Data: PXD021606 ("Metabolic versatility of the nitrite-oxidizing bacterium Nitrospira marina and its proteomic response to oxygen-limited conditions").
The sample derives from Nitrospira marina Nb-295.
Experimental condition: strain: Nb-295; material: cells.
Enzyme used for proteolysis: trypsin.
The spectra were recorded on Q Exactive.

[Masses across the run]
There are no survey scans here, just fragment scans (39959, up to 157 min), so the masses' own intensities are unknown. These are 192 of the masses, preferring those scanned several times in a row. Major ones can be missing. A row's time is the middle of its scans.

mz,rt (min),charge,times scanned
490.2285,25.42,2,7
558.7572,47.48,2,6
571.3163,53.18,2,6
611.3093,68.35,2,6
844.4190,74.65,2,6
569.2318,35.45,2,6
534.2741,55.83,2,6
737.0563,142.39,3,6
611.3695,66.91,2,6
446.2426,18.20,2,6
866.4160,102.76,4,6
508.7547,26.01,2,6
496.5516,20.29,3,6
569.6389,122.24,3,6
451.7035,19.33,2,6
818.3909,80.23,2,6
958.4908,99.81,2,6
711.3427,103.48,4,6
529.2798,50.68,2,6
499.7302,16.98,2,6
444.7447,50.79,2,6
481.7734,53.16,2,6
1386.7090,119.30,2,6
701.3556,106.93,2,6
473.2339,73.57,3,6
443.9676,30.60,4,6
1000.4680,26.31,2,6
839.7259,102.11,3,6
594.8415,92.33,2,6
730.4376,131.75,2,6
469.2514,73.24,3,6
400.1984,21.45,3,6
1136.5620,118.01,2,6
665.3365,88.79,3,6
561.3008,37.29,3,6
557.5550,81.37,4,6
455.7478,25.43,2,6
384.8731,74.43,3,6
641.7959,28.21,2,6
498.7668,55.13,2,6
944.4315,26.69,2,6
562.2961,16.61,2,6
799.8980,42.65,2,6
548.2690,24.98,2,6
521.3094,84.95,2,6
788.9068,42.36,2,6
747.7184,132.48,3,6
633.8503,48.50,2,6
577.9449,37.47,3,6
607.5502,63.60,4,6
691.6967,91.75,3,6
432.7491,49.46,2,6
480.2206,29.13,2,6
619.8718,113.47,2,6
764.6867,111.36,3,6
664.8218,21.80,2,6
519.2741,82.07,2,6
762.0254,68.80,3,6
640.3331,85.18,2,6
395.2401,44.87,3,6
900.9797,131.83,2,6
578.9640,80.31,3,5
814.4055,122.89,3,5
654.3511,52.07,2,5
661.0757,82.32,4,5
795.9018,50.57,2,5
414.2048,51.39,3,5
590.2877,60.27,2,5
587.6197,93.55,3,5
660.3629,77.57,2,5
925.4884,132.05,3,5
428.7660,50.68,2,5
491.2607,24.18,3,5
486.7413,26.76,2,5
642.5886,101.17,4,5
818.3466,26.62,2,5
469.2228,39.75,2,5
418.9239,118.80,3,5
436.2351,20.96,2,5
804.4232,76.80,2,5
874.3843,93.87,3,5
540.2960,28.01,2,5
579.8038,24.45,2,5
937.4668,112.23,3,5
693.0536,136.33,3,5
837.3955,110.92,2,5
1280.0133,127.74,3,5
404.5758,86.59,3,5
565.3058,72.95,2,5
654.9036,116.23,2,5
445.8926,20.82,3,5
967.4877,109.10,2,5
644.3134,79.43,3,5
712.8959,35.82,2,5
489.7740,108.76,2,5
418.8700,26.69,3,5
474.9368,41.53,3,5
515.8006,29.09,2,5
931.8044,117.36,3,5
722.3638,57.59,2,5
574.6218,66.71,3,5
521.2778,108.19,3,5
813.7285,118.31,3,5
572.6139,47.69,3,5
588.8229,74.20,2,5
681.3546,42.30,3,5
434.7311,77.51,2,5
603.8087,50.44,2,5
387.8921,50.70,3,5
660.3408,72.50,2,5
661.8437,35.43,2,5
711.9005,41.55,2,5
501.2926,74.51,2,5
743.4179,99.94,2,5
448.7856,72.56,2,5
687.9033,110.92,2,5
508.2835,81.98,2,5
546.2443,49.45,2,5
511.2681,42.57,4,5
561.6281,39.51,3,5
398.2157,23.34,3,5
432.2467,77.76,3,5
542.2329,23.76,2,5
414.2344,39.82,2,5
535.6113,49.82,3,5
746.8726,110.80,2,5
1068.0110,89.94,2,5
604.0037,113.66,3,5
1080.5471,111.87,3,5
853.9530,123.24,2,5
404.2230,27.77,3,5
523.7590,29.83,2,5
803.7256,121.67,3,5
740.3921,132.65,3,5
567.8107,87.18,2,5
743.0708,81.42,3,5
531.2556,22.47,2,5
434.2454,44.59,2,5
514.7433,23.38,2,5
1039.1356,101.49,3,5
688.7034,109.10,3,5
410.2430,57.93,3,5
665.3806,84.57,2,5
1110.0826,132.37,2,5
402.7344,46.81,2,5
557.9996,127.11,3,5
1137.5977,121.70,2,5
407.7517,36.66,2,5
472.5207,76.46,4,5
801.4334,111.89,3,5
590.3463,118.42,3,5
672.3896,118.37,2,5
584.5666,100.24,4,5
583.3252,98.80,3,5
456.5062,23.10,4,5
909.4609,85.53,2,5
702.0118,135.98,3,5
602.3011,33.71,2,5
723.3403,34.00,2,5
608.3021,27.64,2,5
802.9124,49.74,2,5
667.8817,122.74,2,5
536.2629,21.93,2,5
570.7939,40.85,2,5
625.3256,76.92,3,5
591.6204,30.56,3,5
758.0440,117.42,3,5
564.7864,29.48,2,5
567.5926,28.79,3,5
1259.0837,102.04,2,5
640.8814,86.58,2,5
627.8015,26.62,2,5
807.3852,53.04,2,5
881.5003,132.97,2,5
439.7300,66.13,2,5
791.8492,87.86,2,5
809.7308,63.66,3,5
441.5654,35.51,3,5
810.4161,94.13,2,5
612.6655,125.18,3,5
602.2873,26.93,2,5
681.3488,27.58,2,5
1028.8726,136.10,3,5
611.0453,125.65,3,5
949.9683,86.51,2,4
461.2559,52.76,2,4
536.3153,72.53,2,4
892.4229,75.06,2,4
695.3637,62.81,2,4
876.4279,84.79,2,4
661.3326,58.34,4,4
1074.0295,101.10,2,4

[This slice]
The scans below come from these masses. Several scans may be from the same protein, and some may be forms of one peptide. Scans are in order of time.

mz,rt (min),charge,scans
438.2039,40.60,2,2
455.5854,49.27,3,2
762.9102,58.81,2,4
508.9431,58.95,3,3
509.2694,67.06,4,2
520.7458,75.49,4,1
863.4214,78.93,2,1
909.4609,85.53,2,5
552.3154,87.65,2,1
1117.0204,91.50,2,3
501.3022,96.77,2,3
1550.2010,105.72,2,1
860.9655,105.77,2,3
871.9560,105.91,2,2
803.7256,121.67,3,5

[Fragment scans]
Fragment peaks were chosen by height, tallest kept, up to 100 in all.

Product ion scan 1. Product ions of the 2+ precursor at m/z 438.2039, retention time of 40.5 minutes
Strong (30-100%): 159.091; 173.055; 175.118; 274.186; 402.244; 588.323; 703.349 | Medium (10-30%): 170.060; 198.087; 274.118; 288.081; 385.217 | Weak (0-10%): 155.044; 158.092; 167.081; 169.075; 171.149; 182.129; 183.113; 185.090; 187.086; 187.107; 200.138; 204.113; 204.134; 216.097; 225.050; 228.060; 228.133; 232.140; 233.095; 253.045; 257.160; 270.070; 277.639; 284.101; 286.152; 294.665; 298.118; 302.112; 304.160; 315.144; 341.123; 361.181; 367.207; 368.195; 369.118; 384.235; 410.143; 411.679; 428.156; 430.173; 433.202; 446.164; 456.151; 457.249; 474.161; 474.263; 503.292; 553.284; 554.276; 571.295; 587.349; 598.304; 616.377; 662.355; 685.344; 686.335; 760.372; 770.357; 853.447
Peaks accounted for: 175.118 is y1 +R, 274.186 is y2 +V, 402.244 is y3 +Q, 588.323 is y4 +W, 294.665 is y4++, 703.349 is y5 +D, 760.372 is y6 +G, 173.055 is b2 +DG, 288.081 is b3 +D, 474.161 is b4 +W, 158.092 is y1-NH3, 257.160 is y2-NH3, 384.235 is y3-H2O, 385.217 is y3-NH3, 571.295 is y4-NH3, 286.152 is y4-NH3++, 685.344 is y5-H2O, 155.044 is b2-H2O, 270.070 is b3-H2O, 456.151 is b4-H2O, 446.164 is a4, 200.138 is int(QV-CO), 228.133 is int(QV), 274.118 is int(DW-CO), 302.112 is int(DW), 315.144 is int(WQ), 430.173 is int(DWQ), 159.091 is immonium W
Ranking:
1. DGDWQVR	almost certain
Protein: HEAT repeat domain-containing protein (NITMOv2_1179, A0A0K2G9J4, Nitrospira moscoviensis)

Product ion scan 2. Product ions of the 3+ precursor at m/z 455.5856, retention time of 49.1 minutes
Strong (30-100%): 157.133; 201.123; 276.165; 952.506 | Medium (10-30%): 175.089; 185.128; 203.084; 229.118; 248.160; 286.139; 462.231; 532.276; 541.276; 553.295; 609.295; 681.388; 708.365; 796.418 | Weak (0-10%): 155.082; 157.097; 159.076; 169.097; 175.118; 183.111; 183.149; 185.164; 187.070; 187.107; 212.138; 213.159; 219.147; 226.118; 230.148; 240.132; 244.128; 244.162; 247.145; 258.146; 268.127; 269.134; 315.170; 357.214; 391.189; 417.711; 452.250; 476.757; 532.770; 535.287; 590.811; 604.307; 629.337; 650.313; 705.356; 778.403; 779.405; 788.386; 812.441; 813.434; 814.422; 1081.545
Peaks accounted for: 248.160 is y2 +TK, 452.250 is y4 +GF, 553.295 is y5 +T, 681.388 is y6 +K, 796.418 is y7 +D, 952.506 is y9 +GV, 476.757 is y9++, 1081.545 is y10 +E, 541.276 is y10++, 590.811 is y11++ +V, 185.128 is b2 +AI, 812.441 is b8, 230.148 is y2-H2O, 535.287 is y5-H2O, 778.403 is y7-H2O, 532.276 is y10-H2O++, 532.770 is y10-NH3++, 157.133 is a2, 157.097 is int(GV), 159.076 is int(TG), 185.164 is int(IV-CO), 187.070 is int(EG), 201.123 is int(VE-CO), 213.159 is int(IV), 229.118 is int(VE), 244.128 is int(DK), 268.127 is int(VEG-H2O), 286.139 is int(VEG)
Ranking:
1. AIVEGVDKTGFTK	almost certain
Protein: Nitrite oxidoreductase beta subunit (nxrB, U6BKS5, Nitrospira marina)

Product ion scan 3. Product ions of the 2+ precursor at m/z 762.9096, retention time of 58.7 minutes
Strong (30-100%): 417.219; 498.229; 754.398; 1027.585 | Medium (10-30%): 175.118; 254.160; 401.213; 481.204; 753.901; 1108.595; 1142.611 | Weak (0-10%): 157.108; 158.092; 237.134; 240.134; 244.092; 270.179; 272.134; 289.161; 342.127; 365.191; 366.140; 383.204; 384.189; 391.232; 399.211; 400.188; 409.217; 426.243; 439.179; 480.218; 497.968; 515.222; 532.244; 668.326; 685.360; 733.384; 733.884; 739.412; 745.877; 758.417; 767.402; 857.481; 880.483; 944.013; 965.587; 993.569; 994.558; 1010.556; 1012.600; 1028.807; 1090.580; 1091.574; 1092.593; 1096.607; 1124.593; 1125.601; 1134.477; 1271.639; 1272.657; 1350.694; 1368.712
Peaks accounted for: 175.118 is y1 +R, 289.161 is y2 +N, 417.219 is y3 +Q, 532.244 is y4 +D, 758.417 is y6 +LI, 857.481 is y7 +V, 1027.585 is y9 +GI, 1142.611 is y10 +D, 1368.712 is y12 +PE, 254.160 is b2 +RP, 383.204 is b3 +E, 498.229 is b4 +D, 767.402 is b7 +GIV, 880.483 is b8 +L, 993.569 is b9 +I, 1108.595 is b10 +D, 1350.694 is b12 +QN, 157.108 is y1-H2O, 158.092 is y1-NH3, 272.134 is y2-NH3, 399.211 is y3-H2O, 400.188 is y3-NH3, 515.222 is y4-NH3, 1010.556 is y9-NH3, 1124.593 is y10-H2O, 237.134 is b2-NH3, 365.191 is b3-H2O, 480.218 is b4-H2O, 481.204 is b4-NH3, 1090.580 is b10-H2O, 1091.574 is b10-NH3, 739.412 is a7, 753.901 is precursor-H2O++, 754.398 is precursor-NH3++, 244.092 is int(DQ), 270.179 is int(GIV), 342.127 is int(PED), 1125.601 is y10-H2O isotope
Ranking:
1. RPEDGIVLIDQNR	almost certain
Protein: Nitrite oxidoreductase beta subunit (nxrB, U6BKS5, Nitrospira marina)

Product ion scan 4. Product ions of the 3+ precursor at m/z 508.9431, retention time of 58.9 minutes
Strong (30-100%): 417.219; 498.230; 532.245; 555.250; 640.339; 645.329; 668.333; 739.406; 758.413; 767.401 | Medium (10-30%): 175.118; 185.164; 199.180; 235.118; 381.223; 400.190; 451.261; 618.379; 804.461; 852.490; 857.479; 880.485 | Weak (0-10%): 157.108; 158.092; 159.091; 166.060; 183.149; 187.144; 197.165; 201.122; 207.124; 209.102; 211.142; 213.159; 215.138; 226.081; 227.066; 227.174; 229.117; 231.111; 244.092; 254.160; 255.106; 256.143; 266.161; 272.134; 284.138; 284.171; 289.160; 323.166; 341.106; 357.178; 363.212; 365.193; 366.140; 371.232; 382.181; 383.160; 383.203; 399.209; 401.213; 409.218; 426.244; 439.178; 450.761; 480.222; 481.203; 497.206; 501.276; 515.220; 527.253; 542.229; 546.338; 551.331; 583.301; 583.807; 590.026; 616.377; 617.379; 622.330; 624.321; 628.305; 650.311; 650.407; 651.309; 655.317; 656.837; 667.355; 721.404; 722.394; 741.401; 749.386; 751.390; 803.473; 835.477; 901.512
Same neutral mass as scan 3, in a different charge state and at about the same time. Recurring here: scan 3's b7, b8, y1, y2, y3, y4, y6 and y7.
Peaks accounted for: 175.118 is y1 +R, 289.160 is y2 +N, 417.219 is y3 +Q, 532.245 is y4 +D, 645.329 is y5 +I, 323.166 is y5++, 758.413 is y6 +L, 857.479 is y7 +V, 254.160 is b2 +RP, 383.203 is b3 +E, 498.230 is b4 +D, 555.250 is b5 +G, 668.333 is b6 +I, 767.401 is b7 +V, 880.485 is b8 +L, 157.108 is y1-H2O, 158.092 is y1-NH3, 272.134 is y2-NH3, 399.209 is y3-H2O, 400.190 is y3-NH3, 515.220 is y4-NH3, 628.305 is y5-NH3, 365.193 is b3-H2O, 480.222 is b4-H2O, 481.203 is b4-NH3, 651.309 is b6-NH3, 749.386 is b7-H2O, 527.253 is a5, 640.339 is a6, 739.406 is a7, 852.490 is a8, 185.164 is int(IV-CO), 199.180 is int(LI-CO), 201.122 is int(ID-CO), 213.159 is int(IV), 227.174 is int(LI), 229.117 is int(ID), 244.092 is int(DQ), 357.178 is int(IDQ)
Ranking:
1. RPEDGIVLIDQNR	almost certain
Protein: Nitrite oxidoreductase beta subunit (nxrB, U6BKS5, Nitrospira marina)

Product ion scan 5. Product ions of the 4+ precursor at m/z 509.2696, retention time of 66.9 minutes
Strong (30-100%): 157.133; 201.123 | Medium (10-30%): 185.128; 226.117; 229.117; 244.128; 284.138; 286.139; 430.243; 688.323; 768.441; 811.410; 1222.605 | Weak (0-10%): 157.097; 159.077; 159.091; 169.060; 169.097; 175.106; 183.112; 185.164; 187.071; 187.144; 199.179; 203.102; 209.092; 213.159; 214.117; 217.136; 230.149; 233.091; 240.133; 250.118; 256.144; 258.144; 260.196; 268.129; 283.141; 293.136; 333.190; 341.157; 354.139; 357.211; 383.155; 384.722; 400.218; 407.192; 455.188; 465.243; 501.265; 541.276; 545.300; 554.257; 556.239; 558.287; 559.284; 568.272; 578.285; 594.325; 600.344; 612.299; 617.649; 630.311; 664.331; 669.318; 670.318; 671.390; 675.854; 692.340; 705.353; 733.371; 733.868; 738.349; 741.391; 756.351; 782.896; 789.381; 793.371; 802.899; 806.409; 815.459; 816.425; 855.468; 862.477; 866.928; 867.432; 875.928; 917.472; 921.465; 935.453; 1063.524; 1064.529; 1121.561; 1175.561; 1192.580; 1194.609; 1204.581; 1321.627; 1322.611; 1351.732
Compared with scan 2, the neutral mass is about 669.31 Da heavier. The peaks in common include scan 2's b2. Shifted by that mass, divided by the ion's charge: scan 2's y2 to 917.472 (y7 here), y4 to 1121.561 (y9 here), y5 to 1222.605 (y10 here), y9++ to 811.410 (y14++ here), y10++ to 875.928 (y15++ here).
Peaks accounted for: 333.190 is y2 +WK, 430.243 is y3 +P, 559.284 is y4 +E, 688.323 is y5 +E, 816.425 is y6 +K, 917.472 is y7 +T, 1064.529 is y8 +F, 1121.561 is y9 +G, 1222.605 is y10 +T, 675.854 is y11++ +K, 733.371 is y12++ +D, 782.896 is y13++ +V, 811.410 is y14++ +G, 541.276 is y14+++, 875.928 is y15++ +E, 185.128 is b2 +AI, 802.899 is b15++, 670.318 is y5-H2O, 1204.581 is y10-H2O, 866.928 is y15-H2O++, 867.432 is y15-NH3++, 157.133 is a2, 157.097 is int(GV), 159.077 is int(TG), 169.060 is int(EG-H2O), 185.164 is int(IV-CO), 187.071 is int(EG), 201.123 is int(VE-CO), 213.159 is int(IV), 229.117 is int(VE), 230.149 is int(KT), 240.133 is int(KE-H2O), 244.128 is int(DK), 256.144 is int(PW-CO), 258.144 is int(KE), 268.129 is int(VEG-H2O), 284.138 is int(PW), 286.139 is int(VEG), 400.218 is int(GVDK), 407.192 is int(TGFT), 159.091 is immonium W, 733.868 is y12++ isotope
Ranking:
1. AIVEGVDKTGFTKEEPWK	almost certain
Protein: Nitrite oxidoreductase beta subunit (nxrB, U6BKS5, Nitrospira marina)

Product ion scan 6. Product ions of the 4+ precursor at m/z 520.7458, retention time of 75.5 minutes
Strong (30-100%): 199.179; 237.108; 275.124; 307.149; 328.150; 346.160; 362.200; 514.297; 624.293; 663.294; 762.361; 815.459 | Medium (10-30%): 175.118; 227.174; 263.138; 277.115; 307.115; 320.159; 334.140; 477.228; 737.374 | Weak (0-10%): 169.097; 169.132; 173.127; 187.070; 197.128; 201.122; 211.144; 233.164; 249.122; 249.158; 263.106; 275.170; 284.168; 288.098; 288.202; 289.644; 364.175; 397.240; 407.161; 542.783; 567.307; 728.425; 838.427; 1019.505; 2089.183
Peaks accounted for: 275.170 is y3 +GAK, 362.200 is y4 +S, 477.228 is y5 +D, 624.293 is y6 +F, 737.374 is y7 +I, 838.427 is y8 +T, 275.124 is b2 +HH, 346.160 is b3 +A, 663.294 is b6 +PYG, 762.361 is b7 +V, 201.122 is y2-NH3, 328.150 is b3-H2O, 320.159 is int(YGV)
Ranking:
1. HHAPYGVFEGM[+15.9949]TIFDSGAK	almost certain
Protein: a variant or close relative of Nitrite oxidoreductase beta subunit (nxrB, U6BKS5, Nitrospira marina)

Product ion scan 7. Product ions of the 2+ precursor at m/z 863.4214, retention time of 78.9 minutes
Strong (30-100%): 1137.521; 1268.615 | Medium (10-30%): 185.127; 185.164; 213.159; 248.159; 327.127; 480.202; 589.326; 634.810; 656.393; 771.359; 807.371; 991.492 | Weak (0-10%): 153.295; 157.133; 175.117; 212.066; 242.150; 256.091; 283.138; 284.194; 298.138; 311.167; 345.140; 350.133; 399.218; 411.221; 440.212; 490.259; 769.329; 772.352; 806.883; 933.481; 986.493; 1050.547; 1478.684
Peaks accounted for: 248.159 is y2 +TK, 490.259 is y6, 589.326 is y7 +V, 986.493 is y10 +FLD[+21.9819], 1268.615 is y13 +PAN, 634.810 is y13++, 771.359 is y16++ +GSE, 806.883 is y17++ +A, 185.127 is b2 +LA, 242.150 is b3 +G, 1137.521 is b11, 1478.684 is b16, 311.167 is b4-H2O, 440.212 is b5-H2O, 157.133 is a2, 283.138 is int(PAN), 298.138 is int(EPA), 345.140 is int(AGSE)
Ranking:
1. LAGSEPANFLDVGGGATK with a sodium ion in place of a proton (+21.982 Da) (unlocalised)	about even
Protein: Succinate--CoA ligase [ADP-forming] subunit beta (sucC, D8PBJ7, Nitrospira defluvii), if the peptide is right

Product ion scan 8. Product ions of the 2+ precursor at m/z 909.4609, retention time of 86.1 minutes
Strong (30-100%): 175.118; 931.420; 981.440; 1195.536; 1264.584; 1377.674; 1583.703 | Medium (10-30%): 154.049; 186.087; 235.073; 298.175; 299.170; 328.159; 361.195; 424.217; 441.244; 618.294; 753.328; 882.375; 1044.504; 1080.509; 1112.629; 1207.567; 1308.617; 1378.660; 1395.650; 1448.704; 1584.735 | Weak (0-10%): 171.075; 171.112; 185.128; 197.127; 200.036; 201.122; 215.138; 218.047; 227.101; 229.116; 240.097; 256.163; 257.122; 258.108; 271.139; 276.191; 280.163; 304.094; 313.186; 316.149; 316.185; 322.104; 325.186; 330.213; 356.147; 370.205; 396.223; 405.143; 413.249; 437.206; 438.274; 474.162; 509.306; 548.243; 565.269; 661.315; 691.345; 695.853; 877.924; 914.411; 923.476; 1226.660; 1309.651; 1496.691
Peaks accounted for: 175.118 is y1 +R, 361.195 is y2 +W, 618.294 is y4 +QE, 931.420 is y7 +PTD, 1044.504 is y8 +I, 1207.567 is y9 +Y, 1264.584 is y10 +G, 1377.674 is y11 +I, 1448.704 is y12 +A, 171.112 is b2 +IG, 299.170 is b3 +Q, 370.205 is b4 +A, 441.244 is b5 +A, 424.217 is b5-NH3, 413.249 is a5, 185.128 is int(AI), 186.087 is int(GQ), 240.097 is int(QE-H2O), 256.163 is int(AAI), 257.122 is int(GQA), 258.108 is int(QE), 271.139 is int(QAA), 313.186 is int(AAIG), 328.159 is int(GQAA)
Ranking:
1. IGQAAIGYIPTDQEWR	almost certain
Protein: Nitrite oxidoreductase beta subunit (nxrB, U6BKS5, Nitrospira marina)

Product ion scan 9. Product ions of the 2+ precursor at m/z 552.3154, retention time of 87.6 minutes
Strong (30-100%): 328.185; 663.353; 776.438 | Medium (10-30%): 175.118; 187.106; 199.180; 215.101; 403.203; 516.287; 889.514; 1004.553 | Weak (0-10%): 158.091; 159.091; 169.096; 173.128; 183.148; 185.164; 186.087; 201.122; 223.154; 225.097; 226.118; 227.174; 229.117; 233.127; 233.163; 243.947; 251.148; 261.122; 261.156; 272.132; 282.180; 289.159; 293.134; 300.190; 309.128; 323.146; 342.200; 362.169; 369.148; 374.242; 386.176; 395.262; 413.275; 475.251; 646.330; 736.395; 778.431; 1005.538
Peaks accounted for: 175.118 is y1 +R, 289.159 is y2 +N, 403.203 is y3 +N, 516.287 is y4 +I, 663.353 is y5 +F, 776.438 is y6 +I, 889.514 is y7 +L, 1004.553 is y8 +D, 215.101 is b2 +VD, 328.185 is b3 +L, 158.091 is y1-NH3, 272.132 is y2-NH3, 386.176 is y3-NH3, 646.330 is y5-NH3, 187.106 is a2, 300.190 is a3, 199.180 is int(LI-CO), 201.122 is int(DL-CO), 227.174 is int(LI), 229.117 is int(DL), 233.163 is int(IF-CO), 261.156 is int(IF), 342.200 is int(DLI), 374.242 is int(LIF)
Ranking:
1. VDLIFINNR	almost certain
Protein: Uncharacterized protein (NITMOv2_0369, A0A0K2G791, Nitrospira moscoviensis)

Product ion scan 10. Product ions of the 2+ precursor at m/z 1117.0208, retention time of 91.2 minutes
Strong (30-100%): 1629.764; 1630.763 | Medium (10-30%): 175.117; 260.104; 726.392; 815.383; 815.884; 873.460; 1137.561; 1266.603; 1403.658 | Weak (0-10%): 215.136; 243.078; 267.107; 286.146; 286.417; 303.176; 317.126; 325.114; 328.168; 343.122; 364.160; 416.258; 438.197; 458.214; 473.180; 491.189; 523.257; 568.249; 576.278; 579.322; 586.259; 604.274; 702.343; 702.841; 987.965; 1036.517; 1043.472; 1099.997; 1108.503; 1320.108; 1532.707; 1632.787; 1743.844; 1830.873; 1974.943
Peaks accounted for: 175.117 is y1 +R, 303.176 is y2 +Q, 416.258 is y3 +L, 579.322 is y4 +Y, 726.392 is y5 +F, 873.460 is y6 +F, 1036.517 is y7 +Y, 1137.561 is y8 +T, 1266.603 is y9 +E, 1403.658 is y10 +H, 702.343 is y10++, 1532.707 is y11 +E, 1629.764 is y12 +P, 815.383 is y12++, 260.104 is b2 +MQ, 317.126 is b3 +G, 491.189 is b5 +SS, 604.274 is b6 +L, 286.146 is y2-NH3, 243.078 is b2-NH3, 473.180 is b5-H2O, 586.259 is b6-H2O, 576.278 is a6, 1108.503 is precursor-NH3++, 267.107 is int(EH), 364.160 is int(PEH), 702.841 is y10++ isotope, 815.884 is y12++ isotope, 1630.763 is y12 isotope
Ranking:
1. MQGSSLPEHETYFFYLQR	almost certain
Protein: Nitrite oxidoreductase beta subunit (nxrB, U6BKS5, Nitrospira marina)

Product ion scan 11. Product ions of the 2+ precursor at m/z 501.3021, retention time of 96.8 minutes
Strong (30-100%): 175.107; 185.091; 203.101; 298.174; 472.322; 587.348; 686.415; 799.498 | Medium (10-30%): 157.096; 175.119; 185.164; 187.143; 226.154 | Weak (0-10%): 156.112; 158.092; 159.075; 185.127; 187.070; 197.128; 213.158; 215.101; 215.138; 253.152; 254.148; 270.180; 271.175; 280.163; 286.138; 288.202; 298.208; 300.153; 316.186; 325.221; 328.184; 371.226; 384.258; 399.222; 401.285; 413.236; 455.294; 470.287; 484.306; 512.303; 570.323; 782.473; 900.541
Peaks accounted for: none made
Ranking: not identified

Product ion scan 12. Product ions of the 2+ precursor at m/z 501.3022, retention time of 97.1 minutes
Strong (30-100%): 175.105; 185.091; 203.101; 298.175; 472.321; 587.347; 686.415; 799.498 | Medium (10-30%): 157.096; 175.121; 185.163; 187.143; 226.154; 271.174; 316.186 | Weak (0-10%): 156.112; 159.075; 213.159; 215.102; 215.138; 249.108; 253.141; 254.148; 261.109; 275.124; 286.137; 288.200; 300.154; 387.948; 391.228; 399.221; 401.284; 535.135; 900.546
Peaks accounted for: none made
Ranking: unidentified

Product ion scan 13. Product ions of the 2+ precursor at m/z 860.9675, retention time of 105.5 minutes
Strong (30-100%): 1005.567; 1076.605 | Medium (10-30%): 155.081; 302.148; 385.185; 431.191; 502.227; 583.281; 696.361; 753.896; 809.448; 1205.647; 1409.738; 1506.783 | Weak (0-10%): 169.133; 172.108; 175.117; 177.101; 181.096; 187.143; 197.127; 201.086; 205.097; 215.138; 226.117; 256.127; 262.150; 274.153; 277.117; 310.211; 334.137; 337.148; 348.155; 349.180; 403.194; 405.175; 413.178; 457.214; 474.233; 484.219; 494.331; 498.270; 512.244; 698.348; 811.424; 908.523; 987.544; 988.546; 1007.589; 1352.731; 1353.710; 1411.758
Peaks accounted for: 175.117 is y1 +R, 262.150 is y2 +S, 349.180 is y3 +S, 512.244 is y4 +Y, 583.281 is y5 +A, 696.361 is y6 +L, 809.448 is y7 +L, 908.523 is y8 +V, 1005.567 is y9 +P, 1076.605 is y10 +A, 1205.647 is y11 +E, 1409.738 is y13 +GF, 1506.783 is y14 +P, 753.896 is y14++, 215.138 is b2 +LT, 988.546 is y9-NH3, 197.127 is b2-H2O, 498.270 is b5-H2O, 698.348 is b7-H2O, 187.143 is a2, 155.081 is int(PG), 177.101 is int(GF-CO), 201.086 is int(EA), 205.097 is int(GF), 256.127 is int(TPG), 277.117 is int(FE), 302.148 is int(PGF), 310.211 is int(PVL), 334.137 is int(GFE), 348.155 is int(FEA), 403.194 is int(TPGF), 405.175 is int(GFEA), 431.191 is int(PGFE), 494.331 is int(PVLLA), 502.227 is int(PGFEA)
Ranking:
1. LTPGFEAPVLLAYSSR	almost certain
Protein: Glutamine synthetase (glnA, A0ABM8R7N7, Nitrospira defluvii)

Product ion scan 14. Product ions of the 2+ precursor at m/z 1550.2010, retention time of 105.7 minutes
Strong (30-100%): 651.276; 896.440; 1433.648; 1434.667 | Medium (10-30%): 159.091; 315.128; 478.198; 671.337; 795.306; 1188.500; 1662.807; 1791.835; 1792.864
Peaks accounted for: 671.337 is y5, 896.440 is y7 +PQ, 1433.648 is y12, 1662.807 is y14 +TK, 1791.835 is y15 +E, 315.128 is b3 +GQE, 478.198 is b4 +Y, 795.306 is b6 +MW, 651.276 is int(PQFYD), 159.091 is immonium W
Ranking:
1. GQEYMWWNNVETKPYGGYPQFYDVK	highly likely
Protein: Nitrite oxidoreductase beta subunit (nxrB, U6BKS5, Nitrospira marina)

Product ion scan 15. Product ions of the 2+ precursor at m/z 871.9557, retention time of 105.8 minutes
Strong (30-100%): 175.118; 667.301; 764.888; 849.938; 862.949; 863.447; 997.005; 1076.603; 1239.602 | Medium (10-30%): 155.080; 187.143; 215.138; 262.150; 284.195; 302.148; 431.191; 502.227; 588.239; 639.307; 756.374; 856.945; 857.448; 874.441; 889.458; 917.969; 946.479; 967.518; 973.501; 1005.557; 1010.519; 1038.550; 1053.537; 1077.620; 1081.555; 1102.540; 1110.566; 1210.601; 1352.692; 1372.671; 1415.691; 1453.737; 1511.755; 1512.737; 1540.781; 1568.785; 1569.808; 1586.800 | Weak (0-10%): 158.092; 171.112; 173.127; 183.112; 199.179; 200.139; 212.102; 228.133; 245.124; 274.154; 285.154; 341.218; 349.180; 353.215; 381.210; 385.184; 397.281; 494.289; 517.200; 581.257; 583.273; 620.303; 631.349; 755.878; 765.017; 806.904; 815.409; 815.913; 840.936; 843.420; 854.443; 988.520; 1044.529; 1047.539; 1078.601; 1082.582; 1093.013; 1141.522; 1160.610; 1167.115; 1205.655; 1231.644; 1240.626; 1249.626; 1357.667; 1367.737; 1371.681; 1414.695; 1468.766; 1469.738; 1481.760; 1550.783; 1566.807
Against scan 13, this peptide measures about 21.98 Da heavier. Shared peaks include that scan's b2, y1, y2, y3, y5, y9 and y10. Shifted by that mass, divided by the ion's charge: that scan's y14++ to 764.888.
Peaks accounted for: 175.118 is y1 +R, 262.150 is y2 +S, 349.180 is y3 +S, 583.273 is y5 +AY, 1005.557 is y9, 1076.603 is y10 +A, 764.888 is y14++, 815.409 is y15++ +T, 215.138 is b2 +LT, 667.301 is b6, 1047.539 is b10, 1160.610 is b11 +L, 1231.644 is b12 +A, 1481.760 is b14 +YS, 1568.785 is b15 +S, 158.092 is y1-NH3, 245.124 is y2-NH3, 1210.601 is y11-NH3, 1357.667 is y12-NH3, 1414.695 is y13-NH3, 1511.755 is y14-NH3, 755.878 is y14-H2O++, 756.374 is y14-NH3++, 806.904 is y15-NH3++, 1550.783 is b15-H2O, 187.143 is a2, 284.195 is a3, 639.307 is a6, 1540.781 is a15, 862.949 is precursor-H2O++, 863.447 is precursor-NH3++, 155.080 is int(PG), 302.148 is int(PGF), 1415.691 is y13-NH3 isotope
Ranking:
1. LTPGFEAPVLLAYSSR with a sodium ion in place of a proton (+21.982 Da); the site is not settled	highly likely
Protein: Glutamine synthetase (glnA, A0ABM8R7N7, Nitrospira defluvii)

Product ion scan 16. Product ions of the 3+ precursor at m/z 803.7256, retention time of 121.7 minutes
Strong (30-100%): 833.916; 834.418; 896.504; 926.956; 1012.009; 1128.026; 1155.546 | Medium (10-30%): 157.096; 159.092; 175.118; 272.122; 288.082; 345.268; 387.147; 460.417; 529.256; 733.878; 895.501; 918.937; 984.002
Peaks accounted for: 175.118 is y1 +R, 895.501 is y7, 733.878 is y11++, 833.916 is y13++ +AE, 926.956 is y14++ +W, 1012.009 is y16++ +GL, 1155.546 is y19++ +GDD, 157.096 is b2 +VG, 272.122 is b3 +D, 387.147 is b4 +D, 288.082 is int(GDD), 159.092 is immonium W, 834.418 is y13++ isotope
Ranking:
1. VGDDGLWAEDRWNPLYYAIR	highly likely
Protein: a variant or close relative of Nitrite oxidoreductase beta subunit (nxrB, U6BKS5, Nitrospira marina)

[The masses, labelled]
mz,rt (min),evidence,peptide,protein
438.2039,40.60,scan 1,DGDWQVR,HEAT repeat domain-containing protein (A0A0K2G9J4)
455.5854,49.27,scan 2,AIVEGVDKTGFTK,nxrB
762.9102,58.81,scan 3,RPEDGIVLIDQNR,nxrB
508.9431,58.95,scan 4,RPEDGIVLIDQNR,nxrB
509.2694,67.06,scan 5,AIVEGVDKTGFTKEEPWK,nxrB
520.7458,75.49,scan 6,HHAPYGVFEGM[+15.9949]TIFDSGAK,a variant or close relative of nxrB
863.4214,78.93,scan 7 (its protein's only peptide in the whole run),"LAGSEPANFLDVGGGATK and a sodium ion in place of a proton (+21.982 Da), position not fixed by the fragments (only a guess)","sucC, if the peptide is right (rests on one peptide)"
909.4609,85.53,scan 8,IGQAAIGYIPTDQEWR,nxrB
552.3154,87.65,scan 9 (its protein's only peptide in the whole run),VDLIFINNR,Uncharacterized protein (A0A0K2G791) (rests on one peptide)
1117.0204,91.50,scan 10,MQGSSLPEHETYFFYLQR,nxrB
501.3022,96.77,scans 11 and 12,unknown,-
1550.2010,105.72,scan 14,GQEYMWWNNVETKPYGGYPQFYDVK,nxrB
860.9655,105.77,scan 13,LTPGFEAPVLLAYSSR,glnA
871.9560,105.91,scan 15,LTPGFEAPVLLAYSSR + a sodium ion in place of a proton (+21.982 Da) (site open),glnA
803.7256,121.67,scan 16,VGDDGLWAEDRWNPLYYAIR,a variant or close relative of nxrB

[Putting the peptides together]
- Scans 2, 3, 4, 5, 6, 8, 10, 14 and 16: 8 peptides of Nitrite oxidoreductase beta subunit (nxrB, U6BKS5, Nitrospira marina) or of its close relatives.